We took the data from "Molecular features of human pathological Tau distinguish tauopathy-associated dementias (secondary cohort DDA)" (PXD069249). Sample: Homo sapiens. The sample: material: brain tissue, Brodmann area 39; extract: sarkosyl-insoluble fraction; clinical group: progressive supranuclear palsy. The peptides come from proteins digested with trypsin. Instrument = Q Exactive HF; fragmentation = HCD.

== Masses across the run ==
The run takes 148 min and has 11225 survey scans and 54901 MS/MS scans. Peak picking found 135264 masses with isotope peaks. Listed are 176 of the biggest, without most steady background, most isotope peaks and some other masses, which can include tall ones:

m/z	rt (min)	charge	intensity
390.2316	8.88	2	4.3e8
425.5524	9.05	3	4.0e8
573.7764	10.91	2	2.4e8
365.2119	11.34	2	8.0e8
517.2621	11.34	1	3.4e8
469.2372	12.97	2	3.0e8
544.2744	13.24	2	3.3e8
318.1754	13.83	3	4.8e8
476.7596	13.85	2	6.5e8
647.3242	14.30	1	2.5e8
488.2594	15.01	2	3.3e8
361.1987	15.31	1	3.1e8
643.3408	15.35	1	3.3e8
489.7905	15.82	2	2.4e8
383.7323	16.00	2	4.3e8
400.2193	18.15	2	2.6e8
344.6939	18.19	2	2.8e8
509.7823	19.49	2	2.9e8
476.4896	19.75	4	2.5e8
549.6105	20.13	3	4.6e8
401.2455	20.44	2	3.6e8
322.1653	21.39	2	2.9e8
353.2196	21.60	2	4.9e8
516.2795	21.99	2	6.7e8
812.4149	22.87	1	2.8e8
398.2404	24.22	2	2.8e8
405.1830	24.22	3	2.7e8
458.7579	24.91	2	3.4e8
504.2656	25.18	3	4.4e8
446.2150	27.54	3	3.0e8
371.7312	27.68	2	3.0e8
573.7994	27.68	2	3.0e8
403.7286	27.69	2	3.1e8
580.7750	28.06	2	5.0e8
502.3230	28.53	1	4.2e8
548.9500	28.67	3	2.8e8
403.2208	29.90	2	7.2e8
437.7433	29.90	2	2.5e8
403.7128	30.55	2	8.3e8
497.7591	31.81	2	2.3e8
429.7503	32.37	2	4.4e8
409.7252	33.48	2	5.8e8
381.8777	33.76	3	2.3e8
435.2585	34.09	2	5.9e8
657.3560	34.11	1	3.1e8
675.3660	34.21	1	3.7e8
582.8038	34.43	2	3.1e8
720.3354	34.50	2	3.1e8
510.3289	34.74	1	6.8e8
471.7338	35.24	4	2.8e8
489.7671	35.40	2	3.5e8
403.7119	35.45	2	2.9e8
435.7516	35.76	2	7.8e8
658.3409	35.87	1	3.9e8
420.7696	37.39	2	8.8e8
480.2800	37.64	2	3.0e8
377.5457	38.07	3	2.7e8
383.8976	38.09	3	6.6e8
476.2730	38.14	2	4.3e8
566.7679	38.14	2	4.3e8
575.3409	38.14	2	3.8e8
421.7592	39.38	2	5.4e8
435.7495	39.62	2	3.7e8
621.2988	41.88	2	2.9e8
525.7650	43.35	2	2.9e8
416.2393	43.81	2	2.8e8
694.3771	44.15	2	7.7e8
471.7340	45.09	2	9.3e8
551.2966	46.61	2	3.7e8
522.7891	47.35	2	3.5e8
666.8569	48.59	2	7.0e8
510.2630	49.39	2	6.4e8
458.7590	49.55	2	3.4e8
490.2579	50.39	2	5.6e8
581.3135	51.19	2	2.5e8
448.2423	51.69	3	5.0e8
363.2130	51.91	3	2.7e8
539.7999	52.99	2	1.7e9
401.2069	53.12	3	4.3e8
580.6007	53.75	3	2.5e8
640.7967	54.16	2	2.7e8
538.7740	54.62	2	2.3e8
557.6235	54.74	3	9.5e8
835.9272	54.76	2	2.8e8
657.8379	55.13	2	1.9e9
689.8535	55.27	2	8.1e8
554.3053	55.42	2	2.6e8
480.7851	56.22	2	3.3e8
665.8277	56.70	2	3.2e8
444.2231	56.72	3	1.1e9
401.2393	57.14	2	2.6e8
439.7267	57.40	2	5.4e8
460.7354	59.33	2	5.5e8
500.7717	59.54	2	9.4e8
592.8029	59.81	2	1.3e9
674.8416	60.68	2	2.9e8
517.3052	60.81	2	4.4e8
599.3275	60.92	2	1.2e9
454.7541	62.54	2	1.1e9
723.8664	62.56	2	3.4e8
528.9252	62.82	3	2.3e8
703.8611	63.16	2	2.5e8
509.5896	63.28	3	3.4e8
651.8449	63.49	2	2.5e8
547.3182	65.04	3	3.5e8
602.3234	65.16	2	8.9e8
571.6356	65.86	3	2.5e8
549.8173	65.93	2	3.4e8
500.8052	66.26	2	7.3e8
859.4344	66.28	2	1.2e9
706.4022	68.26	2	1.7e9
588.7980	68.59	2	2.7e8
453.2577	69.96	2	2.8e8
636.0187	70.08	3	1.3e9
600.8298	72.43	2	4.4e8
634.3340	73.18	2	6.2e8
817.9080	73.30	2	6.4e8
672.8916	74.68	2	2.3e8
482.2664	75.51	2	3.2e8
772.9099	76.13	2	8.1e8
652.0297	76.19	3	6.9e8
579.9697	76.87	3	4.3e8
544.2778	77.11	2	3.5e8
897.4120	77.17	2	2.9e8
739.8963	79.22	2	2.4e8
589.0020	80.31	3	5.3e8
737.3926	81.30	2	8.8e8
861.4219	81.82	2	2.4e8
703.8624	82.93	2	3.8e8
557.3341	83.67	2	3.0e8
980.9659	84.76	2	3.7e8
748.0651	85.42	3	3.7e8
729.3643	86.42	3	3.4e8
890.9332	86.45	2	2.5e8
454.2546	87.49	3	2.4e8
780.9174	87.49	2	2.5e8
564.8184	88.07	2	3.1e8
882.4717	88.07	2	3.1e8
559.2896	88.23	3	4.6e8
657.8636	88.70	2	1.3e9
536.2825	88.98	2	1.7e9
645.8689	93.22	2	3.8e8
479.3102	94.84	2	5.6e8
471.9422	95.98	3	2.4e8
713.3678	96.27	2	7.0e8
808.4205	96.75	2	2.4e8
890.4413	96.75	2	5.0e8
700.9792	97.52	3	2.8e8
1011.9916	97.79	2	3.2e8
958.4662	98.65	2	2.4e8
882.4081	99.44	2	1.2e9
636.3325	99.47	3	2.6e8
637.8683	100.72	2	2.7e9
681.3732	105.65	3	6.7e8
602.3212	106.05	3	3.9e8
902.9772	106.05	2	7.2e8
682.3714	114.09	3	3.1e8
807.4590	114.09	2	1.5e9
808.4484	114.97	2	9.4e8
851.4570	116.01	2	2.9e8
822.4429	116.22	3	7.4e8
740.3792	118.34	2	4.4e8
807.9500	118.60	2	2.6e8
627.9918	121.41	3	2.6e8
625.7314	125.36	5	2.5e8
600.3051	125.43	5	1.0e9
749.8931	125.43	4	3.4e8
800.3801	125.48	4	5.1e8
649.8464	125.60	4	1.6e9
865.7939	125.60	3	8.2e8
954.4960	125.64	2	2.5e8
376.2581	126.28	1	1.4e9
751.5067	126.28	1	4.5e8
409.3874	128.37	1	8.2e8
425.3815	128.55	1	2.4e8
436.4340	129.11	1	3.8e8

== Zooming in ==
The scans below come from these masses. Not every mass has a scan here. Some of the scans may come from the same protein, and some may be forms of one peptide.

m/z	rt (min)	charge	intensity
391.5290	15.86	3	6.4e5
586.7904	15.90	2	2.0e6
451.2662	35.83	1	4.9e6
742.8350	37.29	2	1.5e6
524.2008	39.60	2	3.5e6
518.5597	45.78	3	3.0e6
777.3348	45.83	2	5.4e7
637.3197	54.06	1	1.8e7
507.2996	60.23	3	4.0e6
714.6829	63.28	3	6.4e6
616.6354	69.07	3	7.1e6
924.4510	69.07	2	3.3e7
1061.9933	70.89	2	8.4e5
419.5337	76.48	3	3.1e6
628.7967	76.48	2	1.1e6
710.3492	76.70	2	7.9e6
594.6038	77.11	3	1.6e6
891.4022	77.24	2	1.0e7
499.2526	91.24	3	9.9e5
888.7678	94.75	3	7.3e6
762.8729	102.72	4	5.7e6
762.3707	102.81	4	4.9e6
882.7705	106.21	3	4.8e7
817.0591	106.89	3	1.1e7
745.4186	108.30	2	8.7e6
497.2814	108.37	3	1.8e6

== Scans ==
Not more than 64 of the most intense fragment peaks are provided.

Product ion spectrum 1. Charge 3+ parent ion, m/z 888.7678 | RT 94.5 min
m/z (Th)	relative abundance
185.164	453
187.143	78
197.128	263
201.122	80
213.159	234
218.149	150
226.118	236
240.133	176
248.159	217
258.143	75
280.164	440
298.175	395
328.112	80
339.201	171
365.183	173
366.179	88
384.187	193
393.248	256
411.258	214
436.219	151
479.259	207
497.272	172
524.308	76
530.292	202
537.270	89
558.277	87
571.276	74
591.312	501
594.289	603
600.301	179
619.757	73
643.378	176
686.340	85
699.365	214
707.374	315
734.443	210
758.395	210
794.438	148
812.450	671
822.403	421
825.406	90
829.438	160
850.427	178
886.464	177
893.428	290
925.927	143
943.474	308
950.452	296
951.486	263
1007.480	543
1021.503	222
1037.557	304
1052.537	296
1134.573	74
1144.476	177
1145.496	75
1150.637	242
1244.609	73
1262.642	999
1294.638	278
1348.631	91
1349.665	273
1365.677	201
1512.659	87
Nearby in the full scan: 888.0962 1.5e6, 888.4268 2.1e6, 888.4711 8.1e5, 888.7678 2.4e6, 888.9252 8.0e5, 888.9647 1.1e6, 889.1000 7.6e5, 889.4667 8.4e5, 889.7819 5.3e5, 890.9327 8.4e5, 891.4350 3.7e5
Peak labels:
- y2, 218.149
- y3, 365.183
- y4, 436.219
- y5, 537.270
- y6, 594.289
- y7, 707.374
- y8, 822.403
- y9, 893.428
- y10, 950.452
- y11, 1007.480
- b2, 213.159
- b5, 571.276
- b6, 699.365
- b7, 812.450
- b10, 1037.557
- b11, 1150.637
- y2-NH3, 201.122
- y6-CH4SO, 530.292
- y7-CH4SO, 643.378
- y8-CH4SO, 758.395
- y9-CH4SO, 829.438
- y10-CH4SO, 886.464
- y11-CH4SO, 943.474
- b7-H2O, 794.438
- a2, 185.164
- internal PGA, 226.118
- internal LPGA, 339.201
Likeliest peptide: VLEDNKLPGAICSLTCGGADIGTAM(ox)AK
Match probability: 90%
Other candidates: none close
Protein: Alpha-aminoadipic semialdehyde dehydrogenase (ALDH7A1, P49419)

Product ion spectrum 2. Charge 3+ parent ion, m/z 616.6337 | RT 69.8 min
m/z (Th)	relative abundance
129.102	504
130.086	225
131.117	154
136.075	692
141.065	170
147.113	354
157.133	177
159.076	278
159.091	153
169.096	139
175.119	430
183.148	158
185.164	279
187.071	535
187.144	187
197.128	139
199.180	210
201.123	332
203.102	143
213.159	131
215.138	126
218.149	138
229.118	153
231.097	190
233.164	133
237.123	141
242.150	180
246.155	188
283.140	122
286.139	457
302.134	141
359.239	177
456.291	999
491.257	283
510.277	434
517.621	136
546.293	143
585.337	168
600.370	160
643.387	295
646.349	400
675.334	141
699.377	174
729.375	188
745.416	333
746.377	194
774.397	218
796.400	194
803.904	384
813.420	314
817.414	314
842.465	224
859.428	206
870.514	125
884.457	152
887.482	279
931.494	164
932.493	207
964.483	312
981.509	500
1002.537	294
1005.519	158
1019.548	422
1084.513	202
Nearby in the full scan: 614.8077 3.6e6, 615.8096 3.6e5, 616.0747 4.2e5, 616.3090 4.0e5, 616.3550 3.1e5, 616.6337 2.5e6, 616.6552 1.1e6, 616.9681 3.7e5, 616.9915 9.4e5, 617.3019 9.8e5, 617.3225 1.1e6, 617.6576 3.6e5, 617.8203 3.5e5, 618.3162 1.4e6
Peak labels:
- y1, 175.119
- y2, 246.155
- y3, 359.239
- y4, 456.291
- y5, 585.337
- y6, 699.377
- y7, 813.420
- y8, 884.457
- y9, 981.509
- y9++, 491.257
- y10, 1084.513
- b2, 187.071
- b3, 286.139
- y7-NH3, 796.400
- y9-NH3, 964.483
- b7-H2O, 746.377
- a2, 159.076
- internal PAN, 283.140
- Imm-Y, 136.075
Likeliest peptide: GEVITTYCPANNEPIAR
Match probability: 99%
Other candidates: none close
Protein: Alpha-aminoadipic semialdehyde dehydrogenase (ALDH7A1, P49419)

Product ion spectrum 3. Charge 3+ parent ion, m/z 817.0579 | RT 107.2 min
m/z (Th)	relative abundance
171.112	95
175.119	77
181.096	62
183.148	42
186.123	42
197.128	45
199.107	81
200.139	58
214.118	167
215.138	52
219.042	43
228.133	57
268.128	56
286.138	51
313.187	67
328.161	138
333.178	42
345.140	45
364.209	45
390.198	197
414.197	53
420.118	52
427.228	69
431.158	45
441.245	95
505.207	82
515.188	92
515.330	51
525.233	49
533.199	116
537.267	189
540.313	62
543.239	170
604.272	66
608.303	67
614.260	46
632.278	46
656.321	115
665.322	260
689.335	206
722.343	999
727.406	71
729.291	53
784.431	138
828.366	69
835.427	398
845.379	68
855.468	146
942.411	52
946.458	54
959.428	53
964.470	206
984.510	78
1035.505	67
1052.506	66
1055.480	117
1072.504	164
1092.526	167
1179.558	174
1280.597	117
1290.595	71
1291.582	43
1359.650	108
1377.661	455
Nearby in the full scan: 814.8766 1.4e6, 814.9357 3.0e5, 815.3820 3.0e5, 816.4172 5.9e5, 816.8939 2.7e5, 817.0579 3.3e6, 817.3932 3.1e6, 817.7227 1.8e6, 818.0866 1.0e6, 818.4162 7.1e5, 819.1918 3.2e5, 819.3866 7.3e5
Peak labels:
- y3, 333.178
- y4, 390.198
- y5, 537.267
- y6, 608.303
- y7, 665.322
- y8, 722.343
- y9, 835.427
- y10, 964.470
- y11, 1035.505
- y12, 1092.526
- y13, 1179.558
- y14, 1280.597
- y15, 1377.661
- y15++, 689.335
- b5, 420.118
- b6, 533.199
- b9, 845.379
- b10, 959.428
- b11, 1072.504
- y10-H2O, 946.458
- y15-H2O, 1359.650
- b6-H2O, 515.188
- b7-H2O, 614.260
- b8-NH3, 729.291
- b11-NH3, 1055.480
- a6, 505.207
- internal GI, 171.112
- internal PT-H2O, 181.096
- internal VN-CO, 186.123
- internal PT, 199.107
- internal NI-CO, 200.139
- internal VN, 214.118
- internal DC, 219.042
- internal NI, 228.133
- internal PTS-H2O, 268.128
- internal PTS, 286.138
- internal VNV, 313.187
- internal NVN, 328.161
- internal SGAE, 345.140
- internal PTSGA, 414.197
- internal VNVN, 427.228
- internal NVNI, 441.245
- internal PTSGAE, 543.239
Likeliest peptide: GSDCGIVNVNIPTSGAEIGGAFGGEK
Match probability: 99%
Other candidates: none close
Protein: Alpha-aminoadipic semialdehyde dehydrogenase (ALDH7A1, P49419)

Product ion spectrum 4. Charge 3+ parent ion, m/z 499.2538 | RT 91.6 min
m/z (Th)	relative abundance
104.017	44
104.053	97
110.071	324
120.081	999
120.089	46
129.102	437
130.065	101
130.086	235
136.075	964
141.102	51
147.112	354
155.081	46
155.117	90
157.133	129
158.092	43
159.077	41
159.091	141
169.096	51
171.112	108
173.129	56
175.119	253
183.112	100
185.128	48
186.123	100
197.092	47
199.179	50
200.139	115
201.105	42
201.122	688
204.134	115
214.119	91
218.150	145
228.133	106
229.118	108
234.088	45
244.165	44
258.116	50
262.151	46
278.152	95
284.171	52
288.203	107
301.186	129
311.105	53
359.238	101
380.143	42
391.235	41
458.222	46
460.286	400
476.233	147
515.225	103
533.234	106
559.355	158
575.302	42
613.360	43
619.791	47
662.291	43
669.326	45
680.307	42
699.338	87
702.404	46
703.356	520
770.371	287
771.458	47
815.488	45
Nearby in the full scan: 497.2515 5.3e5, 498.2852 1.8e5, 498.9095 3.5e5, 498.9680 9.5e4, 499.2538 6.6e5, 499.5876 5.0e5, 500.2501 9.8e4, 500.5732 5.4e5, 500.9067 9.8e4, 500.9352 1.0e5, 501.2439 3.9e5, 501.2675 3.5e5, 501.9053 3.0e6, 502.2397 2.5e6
Peak labels:
- y1, 147.112
- y2, 218.150
- y4, 476.233
- y5, 575.302
- y7, 703.356
- b5, 533.234
- b6, 680.307
- y1-H2O, 129.102
- y1-NH3, 130.086
- y2-H2O, 200.139
- y2-NH3, 201.122
- y4-H2O, 458.222
- b5-H2O, 515.225
- b6-H2O, 662.291
- internal GAV, 228.133
- Imm-M, 104.053
- Imm-F, 120.081
Likeliest peptide: QAVSM(ox)FLGAVEEAK
Match probability: 99%
Other candidates: none close
Protein: Alpha-aminoadipic semialdehyde dehydrogenase (ALDH7A1, P49419)

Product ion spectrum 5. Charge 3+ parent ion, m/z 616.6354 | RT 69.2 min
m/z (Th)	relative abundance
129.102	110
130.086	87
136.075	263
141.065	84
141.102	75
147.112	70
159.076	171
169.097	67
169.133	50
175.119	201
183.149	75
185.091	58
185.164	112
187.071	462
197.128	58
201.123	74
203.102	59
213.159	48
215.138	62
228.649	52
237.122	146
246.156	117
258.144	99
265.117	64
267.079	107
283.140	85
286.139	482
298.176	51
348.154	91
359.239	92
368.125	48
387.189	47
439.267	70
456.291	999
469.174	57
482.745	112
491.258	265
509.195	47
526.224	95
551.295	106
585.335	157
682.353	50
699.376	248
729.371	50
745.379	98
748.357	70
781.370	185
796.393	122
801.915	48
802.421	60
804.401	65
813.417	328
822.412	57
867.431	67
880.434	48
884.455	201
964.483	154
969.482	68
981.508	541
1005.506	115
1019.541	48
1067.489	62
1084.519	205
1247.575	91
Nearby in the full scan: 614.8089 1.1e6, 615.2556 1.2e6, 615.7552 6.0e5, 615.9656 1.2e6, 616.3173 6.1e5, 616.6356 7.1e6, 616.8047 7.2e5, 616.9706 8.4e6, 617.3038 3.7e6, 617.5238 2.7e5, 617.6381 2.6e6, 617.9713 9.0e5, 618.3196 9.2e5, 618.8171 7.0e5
Same precursor as scan 2. Recurring here: scan 2's y4, y5, y6, y7, y8, y9, y9++ and y10.
Peak labels:
- y1, 175.119
- y2, 246.156
- y3, 359.239
- y4, 456.291
- y4++, 228.649
- y5, 585.335
- y6, 699.376
- y7, 813.417
- y8, 884.455
- y9, 981.508
- y9++, 491.258
- y10, 1084.519
- y11, 1247.575
- b2, 187.071
- b3, 286.139
- y4-NH3, 439.267
- y6-NH3, 682.353
- y7-NH3, 796.393
- y8-NH3, 867.431
- y9-NH3, 964.483
- y9-NH3++, 482.745
- y10-NH3, 1067.489
- y15-H2O++, 822.412
- a2, 159.076
- a3, 258.144
- internal PA-CO, 141.102
- internal PA, 169.097
- internal TT-H2O, 185.091
- internal VI-CO, 185.164
- internal IT-H2O, 197.128
- internal TT, 203.102
- internal VI, 213.159
- internal IT, 215.138
- internal TY-CO, 237.122
- internal TY, 265.117
- internal YC, 267.079
- internal PAN, 283.140
- internal TYC, 368.125
- internal TTYC, 469.174
- internal PANNE, 526.224
- Imm-Y, 136.075
Likeliest peptide: GEVITTYCPANNEPIAR
Match probability: 99%
Other candidates: none close
Protein: Alpha-aminoadipic semialdehyde dehydrogenase (ALDH7A1, P49419)

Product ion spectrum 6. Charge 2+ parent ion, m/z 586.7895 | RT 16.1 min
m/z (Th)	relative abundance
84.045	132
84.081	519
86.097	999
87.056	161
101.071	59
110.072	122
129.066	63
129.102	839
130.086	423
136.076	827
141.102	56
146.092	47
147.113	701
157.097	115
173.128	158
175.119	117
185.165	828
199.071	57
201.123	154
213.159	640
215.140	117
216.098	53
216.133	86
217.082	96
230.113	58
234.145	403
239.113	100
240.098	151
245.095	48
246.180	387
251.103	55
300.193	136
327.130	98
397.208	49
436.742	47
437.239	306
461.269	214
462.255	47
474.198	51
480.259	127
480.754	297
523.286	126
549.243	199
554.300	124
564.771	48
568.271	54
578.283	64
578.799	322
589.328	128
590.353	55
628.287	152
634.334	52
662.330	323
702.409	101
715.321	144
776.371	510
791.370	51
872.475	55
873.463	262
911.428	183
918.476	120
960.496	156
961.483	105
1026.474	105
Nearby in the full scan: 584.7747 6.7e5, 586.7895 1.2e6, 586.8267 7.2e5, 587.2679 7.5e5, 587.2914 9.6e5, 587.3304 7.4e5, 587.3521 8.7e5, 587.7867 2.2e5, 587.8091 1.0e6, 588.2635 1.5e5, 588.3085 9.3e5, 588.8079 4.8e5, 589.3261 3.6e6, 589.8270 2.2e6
Peak labels:
- y1, 147.113
- y2, 234.145
- y3, 397.208
- b5, 549.243
- b6, 662.330
- b7, 776.371
- b9, 1026.474
- y1-H2O, 129.102
- y1-NH3, 130.086
- y2-H2O, 216.133
- y8-H2O, 911.428
- a6, 634.334
- Imm-K-NH3, 84.081
- Imm-L/I, 86.097
- Imm-N, 87.056
- Imm-Y, 136.076
Likeliest peptide: RSTCTINYSK
Match probability: 98%
Other candidates: none close
Protein: Alpha-aminoadipic semialdehyde dehydrogenase (ALDH7A1, P49419)

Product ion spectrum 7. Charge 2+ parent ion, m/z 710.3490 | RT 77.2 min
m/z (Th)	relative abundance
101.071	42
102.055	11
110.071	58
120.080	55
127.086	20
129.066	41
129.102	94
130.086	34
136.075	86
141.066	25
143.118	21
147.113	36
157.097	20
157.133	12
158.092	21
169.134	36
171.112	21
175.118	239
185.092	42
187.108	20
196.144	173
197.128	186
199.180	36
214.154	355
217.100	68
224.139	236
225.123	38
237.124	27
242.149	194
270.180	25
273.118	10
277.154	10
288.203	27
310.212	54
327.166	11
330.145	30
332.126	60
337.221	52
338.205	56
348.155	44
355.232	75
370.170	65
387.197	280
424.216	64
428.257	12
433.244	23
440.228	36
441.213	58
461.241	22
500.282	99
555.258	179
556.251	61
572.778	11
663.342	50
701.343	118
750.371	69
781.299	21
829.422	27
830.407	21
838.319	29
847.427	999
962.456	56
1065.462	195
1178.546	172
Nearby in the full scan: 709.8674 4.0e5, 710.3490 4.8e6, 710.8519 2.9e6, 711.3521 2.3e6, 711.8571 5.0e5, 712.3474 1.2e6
Peak labels:
- y1, 175.118
- y3, 387.197
- y4, 500.282
- y5, 663.342
- y6, 750.371
- y7, 847.427
- y7++, 424.216
- y8, 962.456
- y9, 1065.462
- y10, 1178.546
- b2, 242.149
- b3, 355.232
- y1-NH3, 158.092
- y2-NH3, 273.118
- y3-NH3, 370.170
- y7-H2O, 829.422
- y7-NH3, 830.407
- b2-H2O, 224.139
- b2-NH3, 225.123
- b3-H2O, 337.221
- b3-NH3, 338.205
- b4-H2O, 440.228
- b4-NH3, 441.213
- b5-H2O, 555.258
- a1, 101.071
- a2, 214.154
- precursor-H2O++, 701.343
- internal PS-CO, 157.097
- internal PS, 185.092
- internal IC, 217.100
- internal YI, 277.154
- internal PSY-H2O, 330.145
- internal ICD, 332.126
- internal PSY, 348.155
- internal PSYI, 461.241
- Imm-Y, 136.075
Likeliest peptide: QLICDPSYIPDR
Match probability: 99%
Other candidates: none close
Protein: Rab GDP dissociation inhibitor alpha (GDI1, P31150)

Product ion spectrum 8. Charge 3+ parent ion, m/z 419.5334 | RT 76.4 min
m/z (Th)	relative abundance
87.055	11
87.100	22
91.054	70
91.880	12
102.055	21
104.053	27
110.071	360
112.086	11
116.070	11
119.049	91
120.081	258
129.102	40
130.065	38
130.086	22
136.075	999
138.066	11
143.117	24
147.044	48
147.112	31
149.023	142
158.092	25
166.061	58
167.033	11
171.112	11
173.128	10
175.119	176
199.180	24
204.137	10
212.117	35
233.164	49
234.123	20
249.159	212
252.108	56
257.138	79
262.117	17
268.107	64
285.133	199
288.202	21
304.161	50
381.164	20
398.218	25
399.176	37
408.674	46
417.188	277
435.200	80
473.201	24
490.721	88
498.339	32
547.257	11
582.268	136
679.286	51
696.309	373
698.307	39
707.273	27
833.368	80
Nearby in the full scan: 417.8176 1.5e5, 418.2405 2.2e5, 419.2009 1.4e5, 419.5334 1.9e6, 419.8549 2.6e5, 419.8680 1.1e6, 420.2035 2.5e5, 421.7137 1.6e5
Peak labels:
- y1, 175.119
- y2, 304.161
- y3, 435.200
- y4, 582.268
- y5, 696.309
- y6, 833.368
- y6++, 417.188
- y7++, 490.721
- y1-NH3, 158.092
- y5-NH3, 679.286
- y6-NH3++, 408.674
- a2, 249.159
- internal NF-CO, 234.123
- internal HN, 252.108
- internal FH-CO, 257.138
- internal NF, 262.117
- internal FH, 285.133
- internal IFH, 398.218
- internal FHN, 399.176
- Imm-N, 87.055
- Imm-E, 102.055
- Imm-M, 104.053
- Imm-H, 110.071
- Imm-R-NH3, 112.086
- Imm-F, 120.081
- Imm-Y, 136.075
Likeliest peptide: YIFHNFMER
Match probability: 99%
Other candidates: none close
Protein: Inter-alpha-trypsin inhibitor heavy chain H4 (ITIH4, Q14624)

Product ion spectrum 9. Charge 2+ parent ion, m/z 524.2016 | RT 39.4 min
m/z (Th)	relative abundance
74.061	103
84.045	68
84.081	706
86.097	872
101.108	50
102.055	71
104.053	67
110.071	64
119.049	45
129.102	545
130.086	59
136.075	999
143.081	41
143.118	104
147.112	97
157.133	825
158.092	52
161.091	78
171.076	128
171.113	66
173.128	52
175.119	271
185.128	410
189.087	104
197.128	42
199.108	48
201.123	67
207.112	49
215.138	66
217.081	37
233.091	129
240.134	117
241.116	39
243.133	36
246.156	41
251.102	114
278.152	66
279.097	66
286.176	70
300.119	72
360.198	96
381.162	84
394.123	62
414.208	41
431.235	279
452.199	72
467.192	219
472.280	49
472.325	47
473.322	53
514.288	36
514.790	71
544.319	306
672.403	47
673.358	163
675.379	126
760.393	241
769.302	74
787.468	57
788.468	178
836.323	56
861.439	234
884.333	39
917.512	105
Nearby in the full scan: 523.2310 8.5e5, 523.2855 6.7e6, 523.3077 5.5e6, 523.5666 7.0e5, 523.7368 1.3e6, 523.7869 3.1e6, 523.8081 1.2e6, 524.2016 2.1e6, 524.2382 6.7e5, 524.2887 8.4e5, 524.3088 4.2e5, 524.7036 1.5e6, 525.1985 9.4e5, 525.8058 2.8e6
Peak labels:
- y1, 147.112
- y2, 278.152
- y3, 381.162
- y4, 452.199
- y7, 769.302
- y8, 884.333
- b2, 279.097
- b3, 394.123
- y1-H2O, 129.102
- y1-NH3, 130.086
- a2, 251.102
- Imm-K-NH3, 84.081
- Imm-K, 101.108
- Imm-M, 104.053
- Imm-Y, 136.075
Likeliest peptide: YDDMAACMK
Match probability: 99%
Other candidates: none close
Protein: 14-3-3 protein zeta/delta (YWHAZ, P63104)
Probably co-isolated: ALTSELANAR/2 at m/z 523.29, with y1 175.119, b2 185.128, y2 246.156, b3 286.176, y3 360.198, y4 431.235, y5 544.319, y6 673.358, y7 760.393, y8 861.439

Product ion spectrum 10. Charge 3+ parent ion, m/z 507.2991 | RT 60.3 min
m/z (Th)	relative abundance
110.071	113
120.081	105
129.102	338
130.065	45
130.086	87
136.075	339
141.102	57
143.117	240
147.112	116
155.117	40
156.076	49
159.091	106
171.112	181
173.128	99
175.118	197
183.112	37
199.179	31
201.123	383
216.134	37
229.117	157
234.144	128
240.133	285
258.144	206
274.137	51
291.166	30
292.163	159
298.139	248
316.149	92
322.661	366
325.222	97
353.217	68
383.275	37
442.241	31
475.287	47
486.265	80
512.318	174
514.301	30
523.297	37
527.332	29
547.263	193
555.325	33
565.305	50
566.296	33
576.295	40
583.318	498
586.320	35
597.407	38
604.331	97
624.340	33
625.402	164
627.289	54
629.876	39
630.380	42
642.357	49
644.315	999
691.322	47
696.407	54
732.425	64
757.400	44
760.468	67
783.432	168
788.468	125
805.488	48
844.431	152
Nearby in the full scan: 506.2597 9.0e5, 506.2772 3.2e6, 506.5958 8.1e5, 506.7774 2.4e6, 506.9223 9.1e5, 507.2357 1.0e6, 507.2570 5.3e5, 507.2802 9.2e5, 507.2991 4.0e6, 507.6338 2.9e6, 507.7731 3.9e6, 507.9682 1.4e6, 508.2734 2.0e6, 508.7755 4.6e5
Peak labels:
- y1, 147.112
- y2, 234.144
- y5, 475.287
- y6, 604.331
- y7, 732.425
- b3, 383.275
- b4, 512.318
- b5, 625.402
- b6, 788.468
- b8++, 523.297
- y1-H2O, 129.102
- y1-NH3, 130.086
- y2-H2O, 216.134
- y6-H2O, 586.320
- b8-H2O++, 514.301
- a5, 597.407
- a6, 760.468
- Imm-Y, 136.075
Likeliest peptide: RLIELYKEAGISK
Match probability: 99%
Other candidates: none close
Protein: Transaldolase (TALDO1, P37837)
Probably co-isolated: DLSLPPVDR/2 at m/z 506.27, with y1 175.118, b2 229.117, b3 316.149, y4 486.265, y5 583.318, y6 696.407, y7 783.432

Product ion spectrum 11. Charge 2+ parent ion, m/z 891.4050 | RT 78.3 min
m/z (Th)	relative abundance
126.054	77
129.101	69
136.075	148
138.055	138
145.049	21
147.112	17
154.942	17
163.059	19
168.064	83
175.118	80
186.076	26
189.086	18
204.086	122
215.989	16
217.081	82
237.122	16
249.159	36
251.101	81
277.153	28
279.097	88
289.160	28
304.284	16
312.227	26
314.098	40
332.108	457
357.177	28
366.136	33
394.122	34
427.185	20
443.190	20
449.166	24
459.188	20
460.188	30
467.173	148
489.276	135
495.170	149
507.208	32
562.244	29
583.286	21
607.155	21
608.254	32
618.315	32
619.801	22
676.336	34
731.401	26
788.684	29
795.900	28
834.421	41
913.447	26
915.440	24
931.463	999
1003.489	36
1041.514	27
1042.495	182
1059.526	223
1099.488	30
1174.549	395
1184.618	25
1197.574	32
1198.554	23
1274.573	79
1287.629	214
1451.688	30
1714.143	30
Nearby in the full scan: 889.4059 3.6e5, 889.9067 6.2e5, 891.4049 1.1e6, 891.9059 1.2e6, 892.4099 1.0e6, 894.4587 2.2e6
Peak labels:
- y1, 175.118
- y2, 289.160
- y4, 489.276
- y5, 618.315
- y6, 731.401
- y8, 931.463
- y9, 1059.526
- y10, 1174.549
- y11, 1287.629
- b2, 217.081
- b3, 332.108
- b4, 495.170
- b5, 608.254
- y8-H2O, 913.447
- y9-H2O, 1041.514
- y9-NH3, 1042.495
- b3-H2O, 314.098
- a2, 189.086
- a4, 467.173
- internal YL-CO, 249.159
- internal DY-CO, 251.101
- internal YL, 277.153
- internal DY, 279.097
- internal LDQ, 357.177
- internal DDY, 394.122
- internal PCLE, 443.190
- internal DDYL, 507.208
- Imm-Y, 136.075
Likeliest peptide: TDDYLDQPCLETVNR
Match probability: 99%
Other candidates: none close
Protein: Rab GDP dissociation inhibitor alpha (GDI1, P31150)

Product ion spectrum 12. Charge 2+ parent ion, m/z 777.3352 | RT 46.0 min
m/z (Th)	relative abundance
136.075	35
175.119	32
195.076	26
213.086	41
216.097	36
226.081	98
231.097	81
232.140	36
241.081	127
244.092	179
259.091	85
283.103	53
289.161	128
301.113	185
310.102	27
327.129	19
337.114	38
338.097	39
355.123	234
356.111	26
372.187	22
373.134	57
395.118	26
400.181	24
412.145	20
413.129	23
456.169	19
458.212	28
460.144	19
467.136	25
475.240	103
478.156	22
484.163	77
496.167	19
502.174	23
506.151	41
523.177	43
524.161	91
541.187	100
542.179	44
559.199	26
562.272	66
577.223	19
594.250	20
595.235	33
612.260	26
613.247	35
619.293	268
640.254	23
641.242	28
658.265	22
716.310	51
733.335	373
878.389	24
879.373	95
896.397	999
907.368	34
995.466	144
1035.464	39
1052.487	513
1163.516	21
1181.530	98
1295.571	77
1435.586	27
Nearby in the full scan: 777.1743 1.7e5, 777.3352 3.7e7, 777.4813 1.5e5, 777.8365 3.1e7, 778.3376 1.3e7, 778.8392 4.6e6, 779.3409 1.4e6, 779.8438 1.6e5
Peak labels:
- y1, 175.119
- y2, 232.140
- y3, 289.161
- y4, 475.240
- y5, 562.272
- y6, 619.293
- y7, 733.335
- y8, 896.397
- y9, 995.466
- y10, 1052.487
- y11, 1181.530
- y12, 1295.571
- b2, 259.091
- b3, 373.134
- b4, 502.174
- b5, 559.199
- b6, 658.265
- y4-NH3, 458.212
- y7-NH3, 716.310
- y8-H2O, 878.389
- y8-NH3, 879.373
- y10-NH3, 1035.464
- y11-H2O, 1163.516
- b2-H2O, 241.081
- b3-H2O, 355.123
- b3-NH3, 356.111
- b4-H2O, 484.163
- b5-H2O, 541.187
- b6-H2O, 640.254
- b6-NH3, 641.242
- a2, 231.097
- internal EN-CO, 216.097
- internal EN-H2O, 226.081
- internal EN, 244.092
- internal NEG-H2O, 283.103
- internal NEG, 301.113
- internal NEGV, 400.181
- Imm-Y, 136.075
Likeliest peptide: EENEGVYNGSWGGR
Match probability: 99%
Other candidates: none close
Protein: Alpha-aminoadipic semialdehyde dehydrogenase (ALDH7A1, P49419)

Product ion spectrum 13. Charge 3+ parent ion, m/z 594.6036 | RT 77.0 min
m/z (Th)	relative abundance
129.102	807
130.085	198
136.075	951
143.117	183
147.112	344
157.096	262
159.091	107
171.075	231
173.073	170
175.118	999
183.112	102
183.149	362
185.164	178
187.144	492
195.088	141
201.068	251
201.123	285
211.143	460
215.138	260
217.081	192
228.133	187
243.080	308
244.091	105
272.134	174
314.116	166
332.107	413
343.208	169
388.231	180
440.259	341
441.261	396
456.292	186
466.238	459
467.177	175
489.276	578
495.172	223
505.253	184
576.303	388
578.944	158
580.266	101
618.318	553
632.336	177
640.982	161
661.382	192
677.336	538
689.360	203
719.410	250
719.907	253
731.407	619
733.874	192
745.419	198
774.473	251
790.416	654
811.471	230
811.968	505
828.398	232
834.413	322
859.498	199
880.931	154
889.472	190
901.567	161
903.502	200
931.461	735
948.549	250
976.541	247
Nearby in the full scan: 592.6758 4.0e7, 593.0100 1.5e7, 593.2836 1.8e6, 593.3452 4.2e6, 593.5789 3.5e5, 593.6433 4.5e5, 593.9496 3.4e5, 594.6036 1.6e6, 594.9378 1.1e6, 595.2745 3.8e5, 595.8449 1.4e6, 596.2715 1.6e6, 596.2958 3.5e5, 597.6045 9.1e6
Same neutral mass as scan 11, at another charge. Shared peaks include scan 11's b2, b3, b4, y1, y4, y5, y6 and y8.
Peak labels:
- y1, 175.118
- y3, 388.231
- y4, 489.276
- y5, 618.318
- y6, 731.407
- y7, 834.413
- y8, 931.461
- y8++, 466.238
- b2, 217.081
- b3, 332.107
- b4, 495.172
- y2-NH3, 272.134
- a4, 467.177
- Imm-Y, 136.075
Likeliest peptide: TDDYLDQPCLETVNR
Match probability: 99%
Other candidates: none close
Protein: Rab GDP dissociation inhibitor alpha (GDI1, P31150)

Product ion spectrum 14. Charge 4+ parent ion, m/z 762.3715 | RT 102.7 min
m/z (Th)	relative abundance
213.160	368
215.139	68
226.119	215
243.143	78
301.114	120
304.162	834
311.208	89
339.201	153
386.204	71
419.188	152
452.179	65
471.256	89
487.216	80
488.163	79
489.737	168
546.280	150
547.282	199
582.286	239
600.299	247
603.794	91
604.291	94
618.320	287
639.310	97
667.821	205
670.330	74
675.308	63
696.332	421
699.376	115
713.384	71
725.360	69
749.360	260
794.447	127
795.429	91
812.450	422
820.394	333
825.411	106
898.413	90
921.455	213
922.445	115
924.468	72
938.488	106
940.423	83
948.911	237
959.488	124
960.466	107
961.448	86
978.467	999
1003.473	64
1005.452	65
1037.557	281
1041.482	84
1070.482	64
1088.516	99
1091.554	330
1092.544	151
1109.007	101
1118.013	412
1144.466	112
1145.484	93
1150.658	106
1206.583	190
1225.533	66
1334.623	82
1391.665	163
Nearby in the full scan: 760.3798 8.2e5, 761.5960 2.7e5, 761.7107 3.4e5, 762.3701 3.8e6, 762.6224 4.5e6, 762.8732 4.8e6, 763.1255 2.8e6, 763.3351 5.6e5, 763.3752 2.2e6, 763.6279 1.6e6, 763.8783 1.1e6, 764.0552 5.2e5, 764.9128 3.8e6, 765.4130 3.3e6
Peak labels:
- y2, 304.162
- y3, 419.188
- y4, 547.282
- y5, 618.320
- y6, 749.360
- y7, 820.394
- y8, 921.455
- y9, 978.467
- y9++, 489.737
- y10, 1091.554
- y10++, 546.280
- y11, 1206.583
- y11++, 603.794
- y12++, 639.310
- y13, 1334.623
- y13++, 667.821
- y14, 1391.665
- y14++, 696.332
- y23++, 1118.013
- b2, 213.160
- b7, 812.450
- y9-H2O, 960.466
- y9-NH3, 961.448
- y23-H2O++, 1109.007
- b7-H2O, 794.447
- b7-NH3, 795.429
- internal LT, 215.139
- internal NK, 243.143
- internal GGAD, 301.114
- internal DNKL, 471.256
- internal EDNK, 487.216
- y11++ M+1, 604.291
Likeliest peptide: VLEDNKLP(ox)GAICS(-h2o)LTCGGADIGTAMAKDER
Match probability: 40%
Other candidates: another sequence or form [60%]
Protein: Alpha-aminoadipic semialdehyde dehydrogenase (ALDH7A1, P49419), if the peptide is right

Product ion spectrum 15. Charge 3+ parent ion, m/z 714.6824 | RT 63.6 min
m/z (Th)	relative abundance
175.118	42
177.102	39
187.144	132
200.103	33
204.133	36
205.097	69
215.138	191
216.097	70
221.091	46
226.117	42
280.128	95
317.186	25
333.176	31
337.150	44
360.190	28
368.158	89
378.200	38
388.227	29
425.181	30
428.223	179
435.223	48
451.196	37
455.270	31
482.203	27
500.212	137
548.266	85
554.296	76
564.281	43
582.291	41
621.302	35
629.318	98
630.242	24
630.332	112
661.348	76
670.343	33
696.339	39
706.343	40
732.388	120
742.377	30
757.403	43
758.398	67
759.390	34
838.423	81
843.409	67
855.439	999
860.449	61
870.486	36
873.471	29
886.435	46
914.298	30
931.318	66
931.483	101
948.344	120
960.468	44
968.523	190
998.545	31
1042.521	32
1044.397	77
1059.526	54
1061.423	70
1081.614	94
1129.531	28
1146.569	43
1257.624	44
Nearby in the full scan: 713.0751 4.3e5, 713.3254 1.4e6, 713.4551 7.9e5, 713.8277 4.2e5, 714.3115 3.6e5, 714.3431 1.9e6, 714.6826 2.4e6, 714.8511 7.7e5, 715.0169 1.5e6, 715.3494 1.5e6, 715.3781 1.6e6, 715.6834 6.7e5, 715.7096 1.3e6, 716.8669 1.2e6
Peak labels:
- y1, 175.118
- y3, 388.227
- y5, 630.332
- y6, 758.398
- y7, 855.439
- y7++, 428.223
- y8, 968.523
- y9, 1081.614
- b2, 216.097
- b6, 630.242
- b9, 948.344
- b10, 1061.423
- y7-NH3, 838.423
- b9-NH3, 931.318
- b10-NH3, 1044.397
- internal PQ, 226.117
Likeliest peptide: NTNDANSCQIIIPQNQVNR
Match probability: 99%
Other candidates: none close
Protein: Rab GDP dissociation inhibitor alpha (GDI1, P31150) (or a close relative)

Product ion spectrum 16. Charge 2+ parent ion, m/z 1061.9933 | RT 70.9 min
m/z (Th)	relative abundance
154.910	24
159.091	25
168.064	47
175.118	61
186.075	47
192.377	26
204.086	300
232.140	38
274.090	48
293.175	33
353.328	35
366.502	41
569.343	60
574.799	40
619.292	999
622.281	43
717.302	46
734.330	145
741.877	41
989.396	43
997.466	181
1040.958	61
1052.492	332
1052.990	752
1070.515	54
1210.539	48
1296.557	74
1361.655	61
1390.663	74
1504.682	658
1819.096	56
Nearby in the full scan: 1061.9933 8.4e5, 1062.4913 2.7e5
Compared with scan 12, the neutral mass is about 569.32 Da heavier. Recurring here: that scan's y1, y2 and y6.
Peak labels:
- y1, 175.118
- y2, 232.140
- y6, 619.292
- y7, 734.330
- y12, 1296.557
- y18++, 997.466
- b5, 569.343
- b9, 1070.515
- b13, 1504.682
- y7-NH3, 717.302
- b9-H2O, 1052.492
- precursor-H2O++, 1052.990
- Imm-W, 159.091
Likeliest peptide: ELGLREENEGVYN(deam)GSWGGR
Match probability: 90%
Other candidates: none close
Protein: Alpha-aminoadipic semialdehyde dehydrogenase (ALDH7A1, P49419)

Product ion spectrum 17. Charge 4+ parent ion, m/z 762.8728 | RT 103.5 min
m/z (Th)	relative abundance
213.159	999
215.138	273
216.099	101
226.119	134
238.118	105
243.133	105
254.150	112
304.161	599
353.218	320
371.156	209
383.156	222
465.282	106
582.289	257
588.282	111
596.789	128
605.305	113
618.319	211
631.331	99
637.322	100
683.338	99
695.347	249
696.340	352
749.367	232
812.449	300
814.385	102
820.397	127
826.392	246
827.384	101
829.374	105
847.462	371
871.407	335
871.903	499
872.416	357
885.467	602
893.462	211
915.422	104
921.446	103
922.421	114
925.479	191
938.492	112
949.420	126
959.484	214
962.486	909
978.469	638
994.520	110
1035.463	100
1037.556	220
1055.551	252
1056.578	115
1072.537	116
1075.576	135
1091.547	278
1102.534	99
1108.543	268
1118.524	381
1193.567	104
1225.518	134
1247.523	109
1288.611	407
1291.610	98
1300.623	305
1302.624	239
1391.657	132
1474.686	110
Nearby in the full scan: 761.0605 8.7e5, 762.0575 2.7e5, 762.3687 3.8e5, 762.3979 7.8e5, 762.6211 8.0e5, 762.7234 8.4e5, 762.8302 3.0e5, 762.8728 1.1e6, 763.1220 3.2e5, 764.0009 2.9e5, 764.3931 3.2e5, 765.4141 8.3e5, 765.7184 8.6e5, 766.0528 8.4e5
Against scan 1, the neutral mass is about 384.18 Da heavier. The peaks in common include that scan's b2, b7 and b10. Moved by the same mass: scan 1's y3 to 749.367 (y6 here), y4 to 820.397 (y7 here), y5 to 921.446 (y8 here), y6 to 978.469 (y9 here), y7 to 1091.547 (y10 here).
Peak labels:
- y2, 304.161
- y5, 618.319
- y6, 749.367
- y7, 820.397
- y8, 921.446
- y9, 978.469
- y10, 1091.547
- y14, 1391.657
- y14++, 696.340
- b2, 213.159
- b7, 812.449
- b10, 1037.556
- internal PGA, 226.119
Likeliest peptide: VLEDNKLPGAICSLTCGGADIGTAMAKDER
Match probability: 90%
Other candidates: none close
Protein: Alpha-aminoadipic semialdehyde dehydrogenase (ALDH7A1, P49419)

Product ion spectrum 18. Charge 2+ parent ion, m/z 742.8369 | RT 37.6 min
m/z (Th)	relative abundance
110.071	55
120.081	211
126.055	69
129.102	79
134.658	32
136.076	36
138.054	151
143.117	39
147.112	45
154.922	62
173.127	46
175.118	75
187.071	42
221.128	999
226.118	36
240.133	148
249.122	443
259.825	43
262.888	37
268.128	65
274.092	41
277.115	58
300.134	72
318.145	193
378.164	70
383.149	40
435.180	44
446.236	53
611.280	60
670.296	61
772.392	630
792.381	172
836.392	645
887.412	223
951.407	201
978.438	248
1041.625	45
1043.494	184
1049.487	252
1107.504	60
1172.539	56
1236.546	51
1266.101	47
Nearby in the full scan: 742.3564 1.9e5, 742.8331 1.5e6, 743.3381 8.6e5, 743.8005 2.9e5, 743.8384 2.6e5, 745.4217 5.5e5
Peak labels:
- y1, 175.118
- y5, 611.280
- y7, 836.392
- y8, 951.407
- y10, 1107.504
- y11, 1236.546
- b2, 249.122
- b3, 378.164
- y4-CH4SO, 446.236
- y7-CH4SO, 772.392
- y8-CH4SO, 887.412
- a2, 221.128
- internal EG, 187.071
- internal PQ, 226.118
- internal FE, 277.115
- Imm-F, 120.081
Likeliest peptide: TFEGVDPQTTSM(ox)R
Match probability: 99%
Other candidates: none close
Protein: Rab GDP dissociation inhibitor alpha (GDI1, P31150)

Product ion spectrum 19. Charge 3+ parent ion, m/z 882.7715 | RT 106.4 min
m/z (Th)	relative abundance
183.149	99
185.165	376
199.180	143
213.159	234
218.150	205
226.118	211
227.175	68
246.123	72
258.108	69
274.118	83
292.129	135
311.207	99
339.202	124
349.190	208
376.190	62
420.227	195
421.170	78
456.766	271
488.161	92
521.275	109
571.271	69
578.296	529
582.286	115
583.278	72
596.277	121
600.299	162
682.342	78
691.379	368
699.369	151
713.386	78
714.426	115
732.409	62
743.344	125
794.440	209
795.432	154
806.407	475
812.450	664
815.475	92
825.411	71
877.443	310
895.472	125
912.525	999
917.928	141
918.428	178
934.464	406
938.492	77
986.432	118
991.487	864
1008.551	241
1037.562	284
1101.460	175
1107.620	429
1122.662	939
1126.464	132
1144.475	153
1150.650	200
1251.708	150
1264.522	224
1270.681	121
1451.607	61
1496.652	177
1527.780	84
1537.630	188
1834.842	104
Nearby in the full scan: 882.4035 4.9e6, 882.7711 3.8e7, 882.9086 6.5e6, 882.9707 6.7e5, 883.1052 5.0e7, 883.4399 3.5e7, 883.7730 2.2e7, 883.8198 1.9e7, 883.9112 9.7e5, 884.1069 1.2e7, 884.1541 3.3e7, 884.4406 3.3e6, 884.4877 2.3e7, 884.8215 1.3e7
Peak labels:
- y2, 218.150
- y3, 349.190
- y4, 420.227
- y5, 521.275
- y6, 578.296
- y7, 691.379
- y8, 806.407
- y9, 877.443
- y10, 934.464
- y11, 991.487
- y20, 1834.842
- y20++, 917.928
- b2, 213.159
- b5, 571.271
- b6, 699.369
- b7, 812.450
- b6-NH3, 682.342
- b7-H2O, 794.440
- a2, 185.165
- y20++ M+1, 918.428
Likeliest peptide: VLEDNKLP(ox)GAICS(-h2o)LTCGGADIGTAMAK
Match probability: 40%
Other candidates: another sequence or form [60%]
Protein: Alpha-aminoadipic semialdehyde dehydrogenase (ALDH7A1, P49419), if the peptide is right

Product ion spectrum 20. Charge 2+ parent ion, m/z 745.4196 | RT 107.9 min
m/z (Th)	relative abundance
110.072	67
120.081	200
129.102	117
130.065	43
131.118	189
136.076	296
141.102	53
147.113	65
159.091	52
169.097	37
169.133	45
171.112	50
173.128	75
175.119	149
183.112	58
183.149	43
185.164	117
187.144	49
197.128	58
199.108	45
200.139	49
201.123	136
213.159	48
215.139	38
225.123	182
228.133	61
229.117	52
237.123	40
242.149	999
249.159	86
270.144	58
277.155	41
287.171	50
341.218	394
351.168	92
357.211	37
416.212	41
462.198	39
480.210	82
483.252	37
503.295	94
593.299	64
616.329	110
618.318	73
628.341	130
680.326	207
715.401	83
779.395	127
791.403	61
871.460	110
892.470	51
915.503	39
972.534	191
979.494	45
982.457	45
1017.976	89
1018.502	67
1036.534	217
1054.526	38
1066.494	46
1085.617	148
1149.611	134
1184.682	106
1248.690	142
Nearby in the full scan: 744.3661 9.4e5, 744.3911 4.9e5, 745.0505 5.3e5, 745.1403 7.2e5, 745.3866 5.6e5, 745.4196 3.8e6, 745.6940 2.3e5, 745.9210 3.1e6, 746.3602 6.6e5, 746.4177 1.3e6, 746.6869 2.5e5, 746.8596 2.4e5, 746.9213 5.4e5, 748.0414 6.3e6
Peak labels:
- y1, 147.113
- y3, 351.168
- y4, 480.210
- y5, 593.299
- y6, 680.326
- y7, 779.395
- y8, 892.470
- y10, 1036.534
- y11, 1149.611
- y12, 1248.690
- b2, 242.149
- b3, 341.218
- y1-H2O, 129.102
- y3-CH4SO, 287.171
- y4-CH4SO, 416.212
- y4-H2O, 462.198
- y7-CH4SO, 715.401
- y10-CH4SO, 972.534
- y11-CH4SO, 1085.617
- y12-CH4SO, 1184.682
- y12-NH3++, 616.329
- b2-NH3, 225.123
- internal LG, 171.112
- internal SL-CO, 173.128
- internal SL-H2O, 183.112
- internal VL-CO, 185.164
- internal QV-CO, 200.139
- internal SL, 201.123
- internal VL, 213.159
- internal QV, 228.133
- internal VLGS, 357.211
Likeliest peptide: IQVLGSLVSLEM(ox)GK
Match probability: 99%
Other candidates: none close
Protein: Alpha-aminoadipic semialdehyde dehydrogenase (ALDH7A1, P49419)

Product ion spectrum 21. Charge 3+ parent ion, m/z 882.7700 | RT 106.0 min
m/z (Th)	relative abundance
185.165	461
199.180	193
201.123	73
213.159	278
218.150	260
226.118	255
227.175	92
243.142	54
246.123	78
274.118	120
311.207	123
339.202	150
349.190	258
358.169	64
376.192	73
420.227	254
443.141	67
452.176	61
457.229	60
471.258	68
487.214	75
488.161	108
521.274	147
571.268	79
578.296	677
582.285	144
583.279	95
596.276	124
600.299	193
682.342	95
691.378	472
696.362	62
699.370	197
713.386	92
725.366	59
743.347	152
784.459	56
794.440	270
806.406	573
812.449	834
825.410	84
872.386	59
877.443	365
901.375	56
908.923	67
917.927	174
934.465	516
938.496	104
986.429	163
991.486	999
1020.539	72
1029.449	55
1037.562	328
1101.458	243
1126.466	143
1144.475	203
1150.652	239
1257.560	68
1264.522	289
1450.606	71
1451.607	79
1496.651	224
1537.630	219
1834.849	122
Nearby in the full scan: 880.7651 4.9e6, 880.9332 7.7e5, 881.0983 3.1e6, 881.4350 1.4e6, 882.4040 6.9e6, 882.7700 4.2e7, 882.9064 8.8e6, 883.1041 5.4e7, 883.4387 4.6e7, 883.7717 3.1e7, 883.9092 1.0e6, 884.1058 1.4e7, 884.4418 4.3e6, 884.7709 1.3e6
Peak labels:
- y2, 218.150
- y3, 349.190
- y4, 420.227
- y5, 521.274
- y6, 578.296
- y7, 691.378
- y8, 806.406
- y9, 877.443
- y10, 934.465
- y11, 991.486
- y20, 1834.849
- y20++, 917.927
- b2, 213.159
- b4, 457.229
- b5, 571.268
- b6, 699.370
- b7, 812.449
- y2-NH3, 201.123
- y20-H2O++, 908.923
- b6-NH3, 682.342
- b7-H2O, 794.440
- a2, 185.165
- a7, 784.459
- internal NK, 243.142
- internal DNK, 358.169
- internal DNKL, 471.258
- internal EDNK, 487.214
Likeliest peptide: VLEDNKLP(ox)GAICS(-h2o)LTCGGADIGTAMAK
Match probability: 40%
Other candidates: another sequence or form [60%]
Protein: Alpha-aminoadipic semialdehyde dehydrogenase (ALDH7A1, P49419), if the peptide is right

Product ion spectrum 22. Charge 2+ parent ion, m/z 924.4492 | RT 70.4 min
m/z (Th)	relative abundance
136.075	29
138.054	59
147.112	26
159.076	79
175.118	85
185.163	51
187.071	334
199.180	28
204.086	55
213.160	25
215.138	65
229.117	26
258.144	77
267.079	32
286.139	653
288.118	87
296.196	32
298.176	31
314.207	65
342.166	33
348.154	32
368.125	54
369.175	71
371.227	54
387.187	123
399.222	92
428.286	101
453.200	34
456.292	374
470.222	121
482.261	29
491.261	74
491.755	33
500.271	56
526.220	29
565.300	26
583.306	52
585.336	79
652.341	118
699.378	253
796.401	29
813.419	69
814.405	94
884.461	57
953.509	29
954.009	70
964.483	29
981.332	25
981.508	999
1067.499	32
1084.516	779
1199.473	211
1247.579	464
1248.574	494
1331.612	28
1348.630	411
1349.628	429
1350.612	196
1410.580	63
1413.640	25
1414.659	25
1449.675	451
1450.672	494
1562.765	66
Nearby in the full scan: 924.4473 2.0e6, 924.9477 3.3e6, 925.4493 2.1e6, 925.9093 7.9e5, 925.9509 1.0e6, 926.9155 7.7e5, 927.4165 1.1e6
The same neutral mass as scan 5, in a different charge state. Shared peaks include scan 5's y5, y6, y7, y8, y9, y9++, y10 and y11.
Peak labels:
- y1, 175.118
- y4, 456.292
- y5, 585.336
- y6, 699.378
- y7, 813.419
- y8, 884.461
- y9, 981.508
- y9++, 491.261
- y10, 1084.516
- y11, 1247.579
- y12, 1348.630
- y13, 1449.675
- y14, 1562.765
- b2, 187.071
- b3, 286.139
- b4, 399.222
- b5, 500.271
- y9-NH3, 964.483
- y10-NH3, 1067.499
- y12-NH3, 1331.612
- b5-H2O, 482.261
- b6-H2O, 583.306
- a2, 159.076
- a3, 258.144
- a4, 371.227
- internal VI-CO, 185.163
- internal VI, 213.160
- internal IT, 215.138
- internal EV, 229.117
- internal YC, 267.079
- internal VIT-H2O, 296.196
- internal VIT, 314.207
- internal TYC, 368.125
- Imm-Y, 136.075
- y11 M+1, 1248.574
- y12 M+1, 1349.628
- y13 M+1, 1450.672
Likeliest peptide: GEVITTYCPANNEPIAR
Match probability: 99%
Other candidates: none close
Protein: Alpha-aminoadipic semialdehyde dehydrogenase (ALDH7A1, P49419)

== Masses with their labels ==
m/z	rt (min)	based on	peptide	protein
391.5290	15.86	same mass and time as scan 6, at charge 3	RSTCTINYSK	ALDH7A1
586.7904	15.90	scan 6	RSTCTINYSK	ALDH7A1
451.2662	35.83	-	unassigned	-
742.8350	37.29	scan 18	TFEGVDPQTTSM(ox)R	GDI1
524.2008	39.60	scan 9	YDDMAACMK	YWHAZ
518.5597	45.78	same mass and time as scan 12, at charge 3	EENEGVYNGSWGGR	ALDH7A1
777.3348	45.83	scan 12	EENEGVYNGSWGGR	ALDH7A1
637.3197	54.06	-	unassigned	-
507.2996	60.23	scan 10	RLIELYKEAGISK	TALDO1
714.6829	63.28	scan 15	NTNDANSCQIIIPQNQVNR	GDI1 (or a close relative)
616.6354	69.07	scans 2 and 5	GEVITTYCPANNEPIAR	ALDH7A1
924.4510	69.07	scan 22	GEVITTYCPANNEPIAR	ALDH7A1
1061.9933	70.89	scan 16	ELGLREENEGVYN(deam)GSWGGR	ALDH7A1
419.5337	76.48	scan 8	YIFHNFMER	ITIH4
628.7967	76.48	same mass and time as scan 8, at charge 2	YIFHNFMER	ITIH4
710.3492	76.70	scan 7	QLICDPSYIPDR	GDI1
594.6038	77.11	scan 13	TDDYLDQPCLETVNR	GDI1
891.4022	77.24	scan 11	TDDYLDQPCLETVNR	GDI1
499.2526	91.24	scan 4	QAVSM(ox)FLGAVEEAK	ALDH7A1
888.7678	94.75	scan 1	VLEDNKLPGAICSLTCGGADIGTAM(ox)AK	ALDH7A1
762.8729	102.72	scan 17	VLEDNKLPGAICSLTCGGADIGTAMAKDER	ALDH7A1
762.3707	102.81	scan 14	VLEDNKLP(ox)GAICS(-h2o)LTCGGADIGTAMAKDER (only a guess)	ALDH7A1, if the peptide is right
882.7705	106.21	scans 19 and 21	VLEDNKLP(ox)GAICS(-h2o)LTCGGADIGTAMAK (only a guess)	ALDH7A1, if the peptide is right
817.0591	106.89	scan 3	GSDCGIVNVNIPTSGAEIGGAFGGEK	ALDH7A1
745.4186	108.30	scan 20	IQVLGSLVSLEM(ox)GK	ALDH7A1
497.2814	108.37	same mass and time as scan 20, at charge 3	IQVLGSLVSLEM(ox)GK	ALDH7A1

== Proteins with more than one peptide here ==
- Scans 1, 2, 3, 4, 5, 6, 12, 16, 17, 20 and 22: 9 peptides of Alpha-aminoadipic semialdehyde dehydrogenase (ALDH7A1, P49419). These scans cover residues 44-79, 125-138, 237-266, 376-389, 475-500 and 519-528 of its 539 residues. Scans 14, 19 and 21 may belong here too.
- Scans 7, 11, 13, 15 and 18: 4 peptides of Rab GDP dissociation inhibitor alpha (GDI1, P31150). These scans cover residues 157-169, 194-208, 279-290 and 310-328 of its 447 residues. 1 of the peptides could also come from a close relative.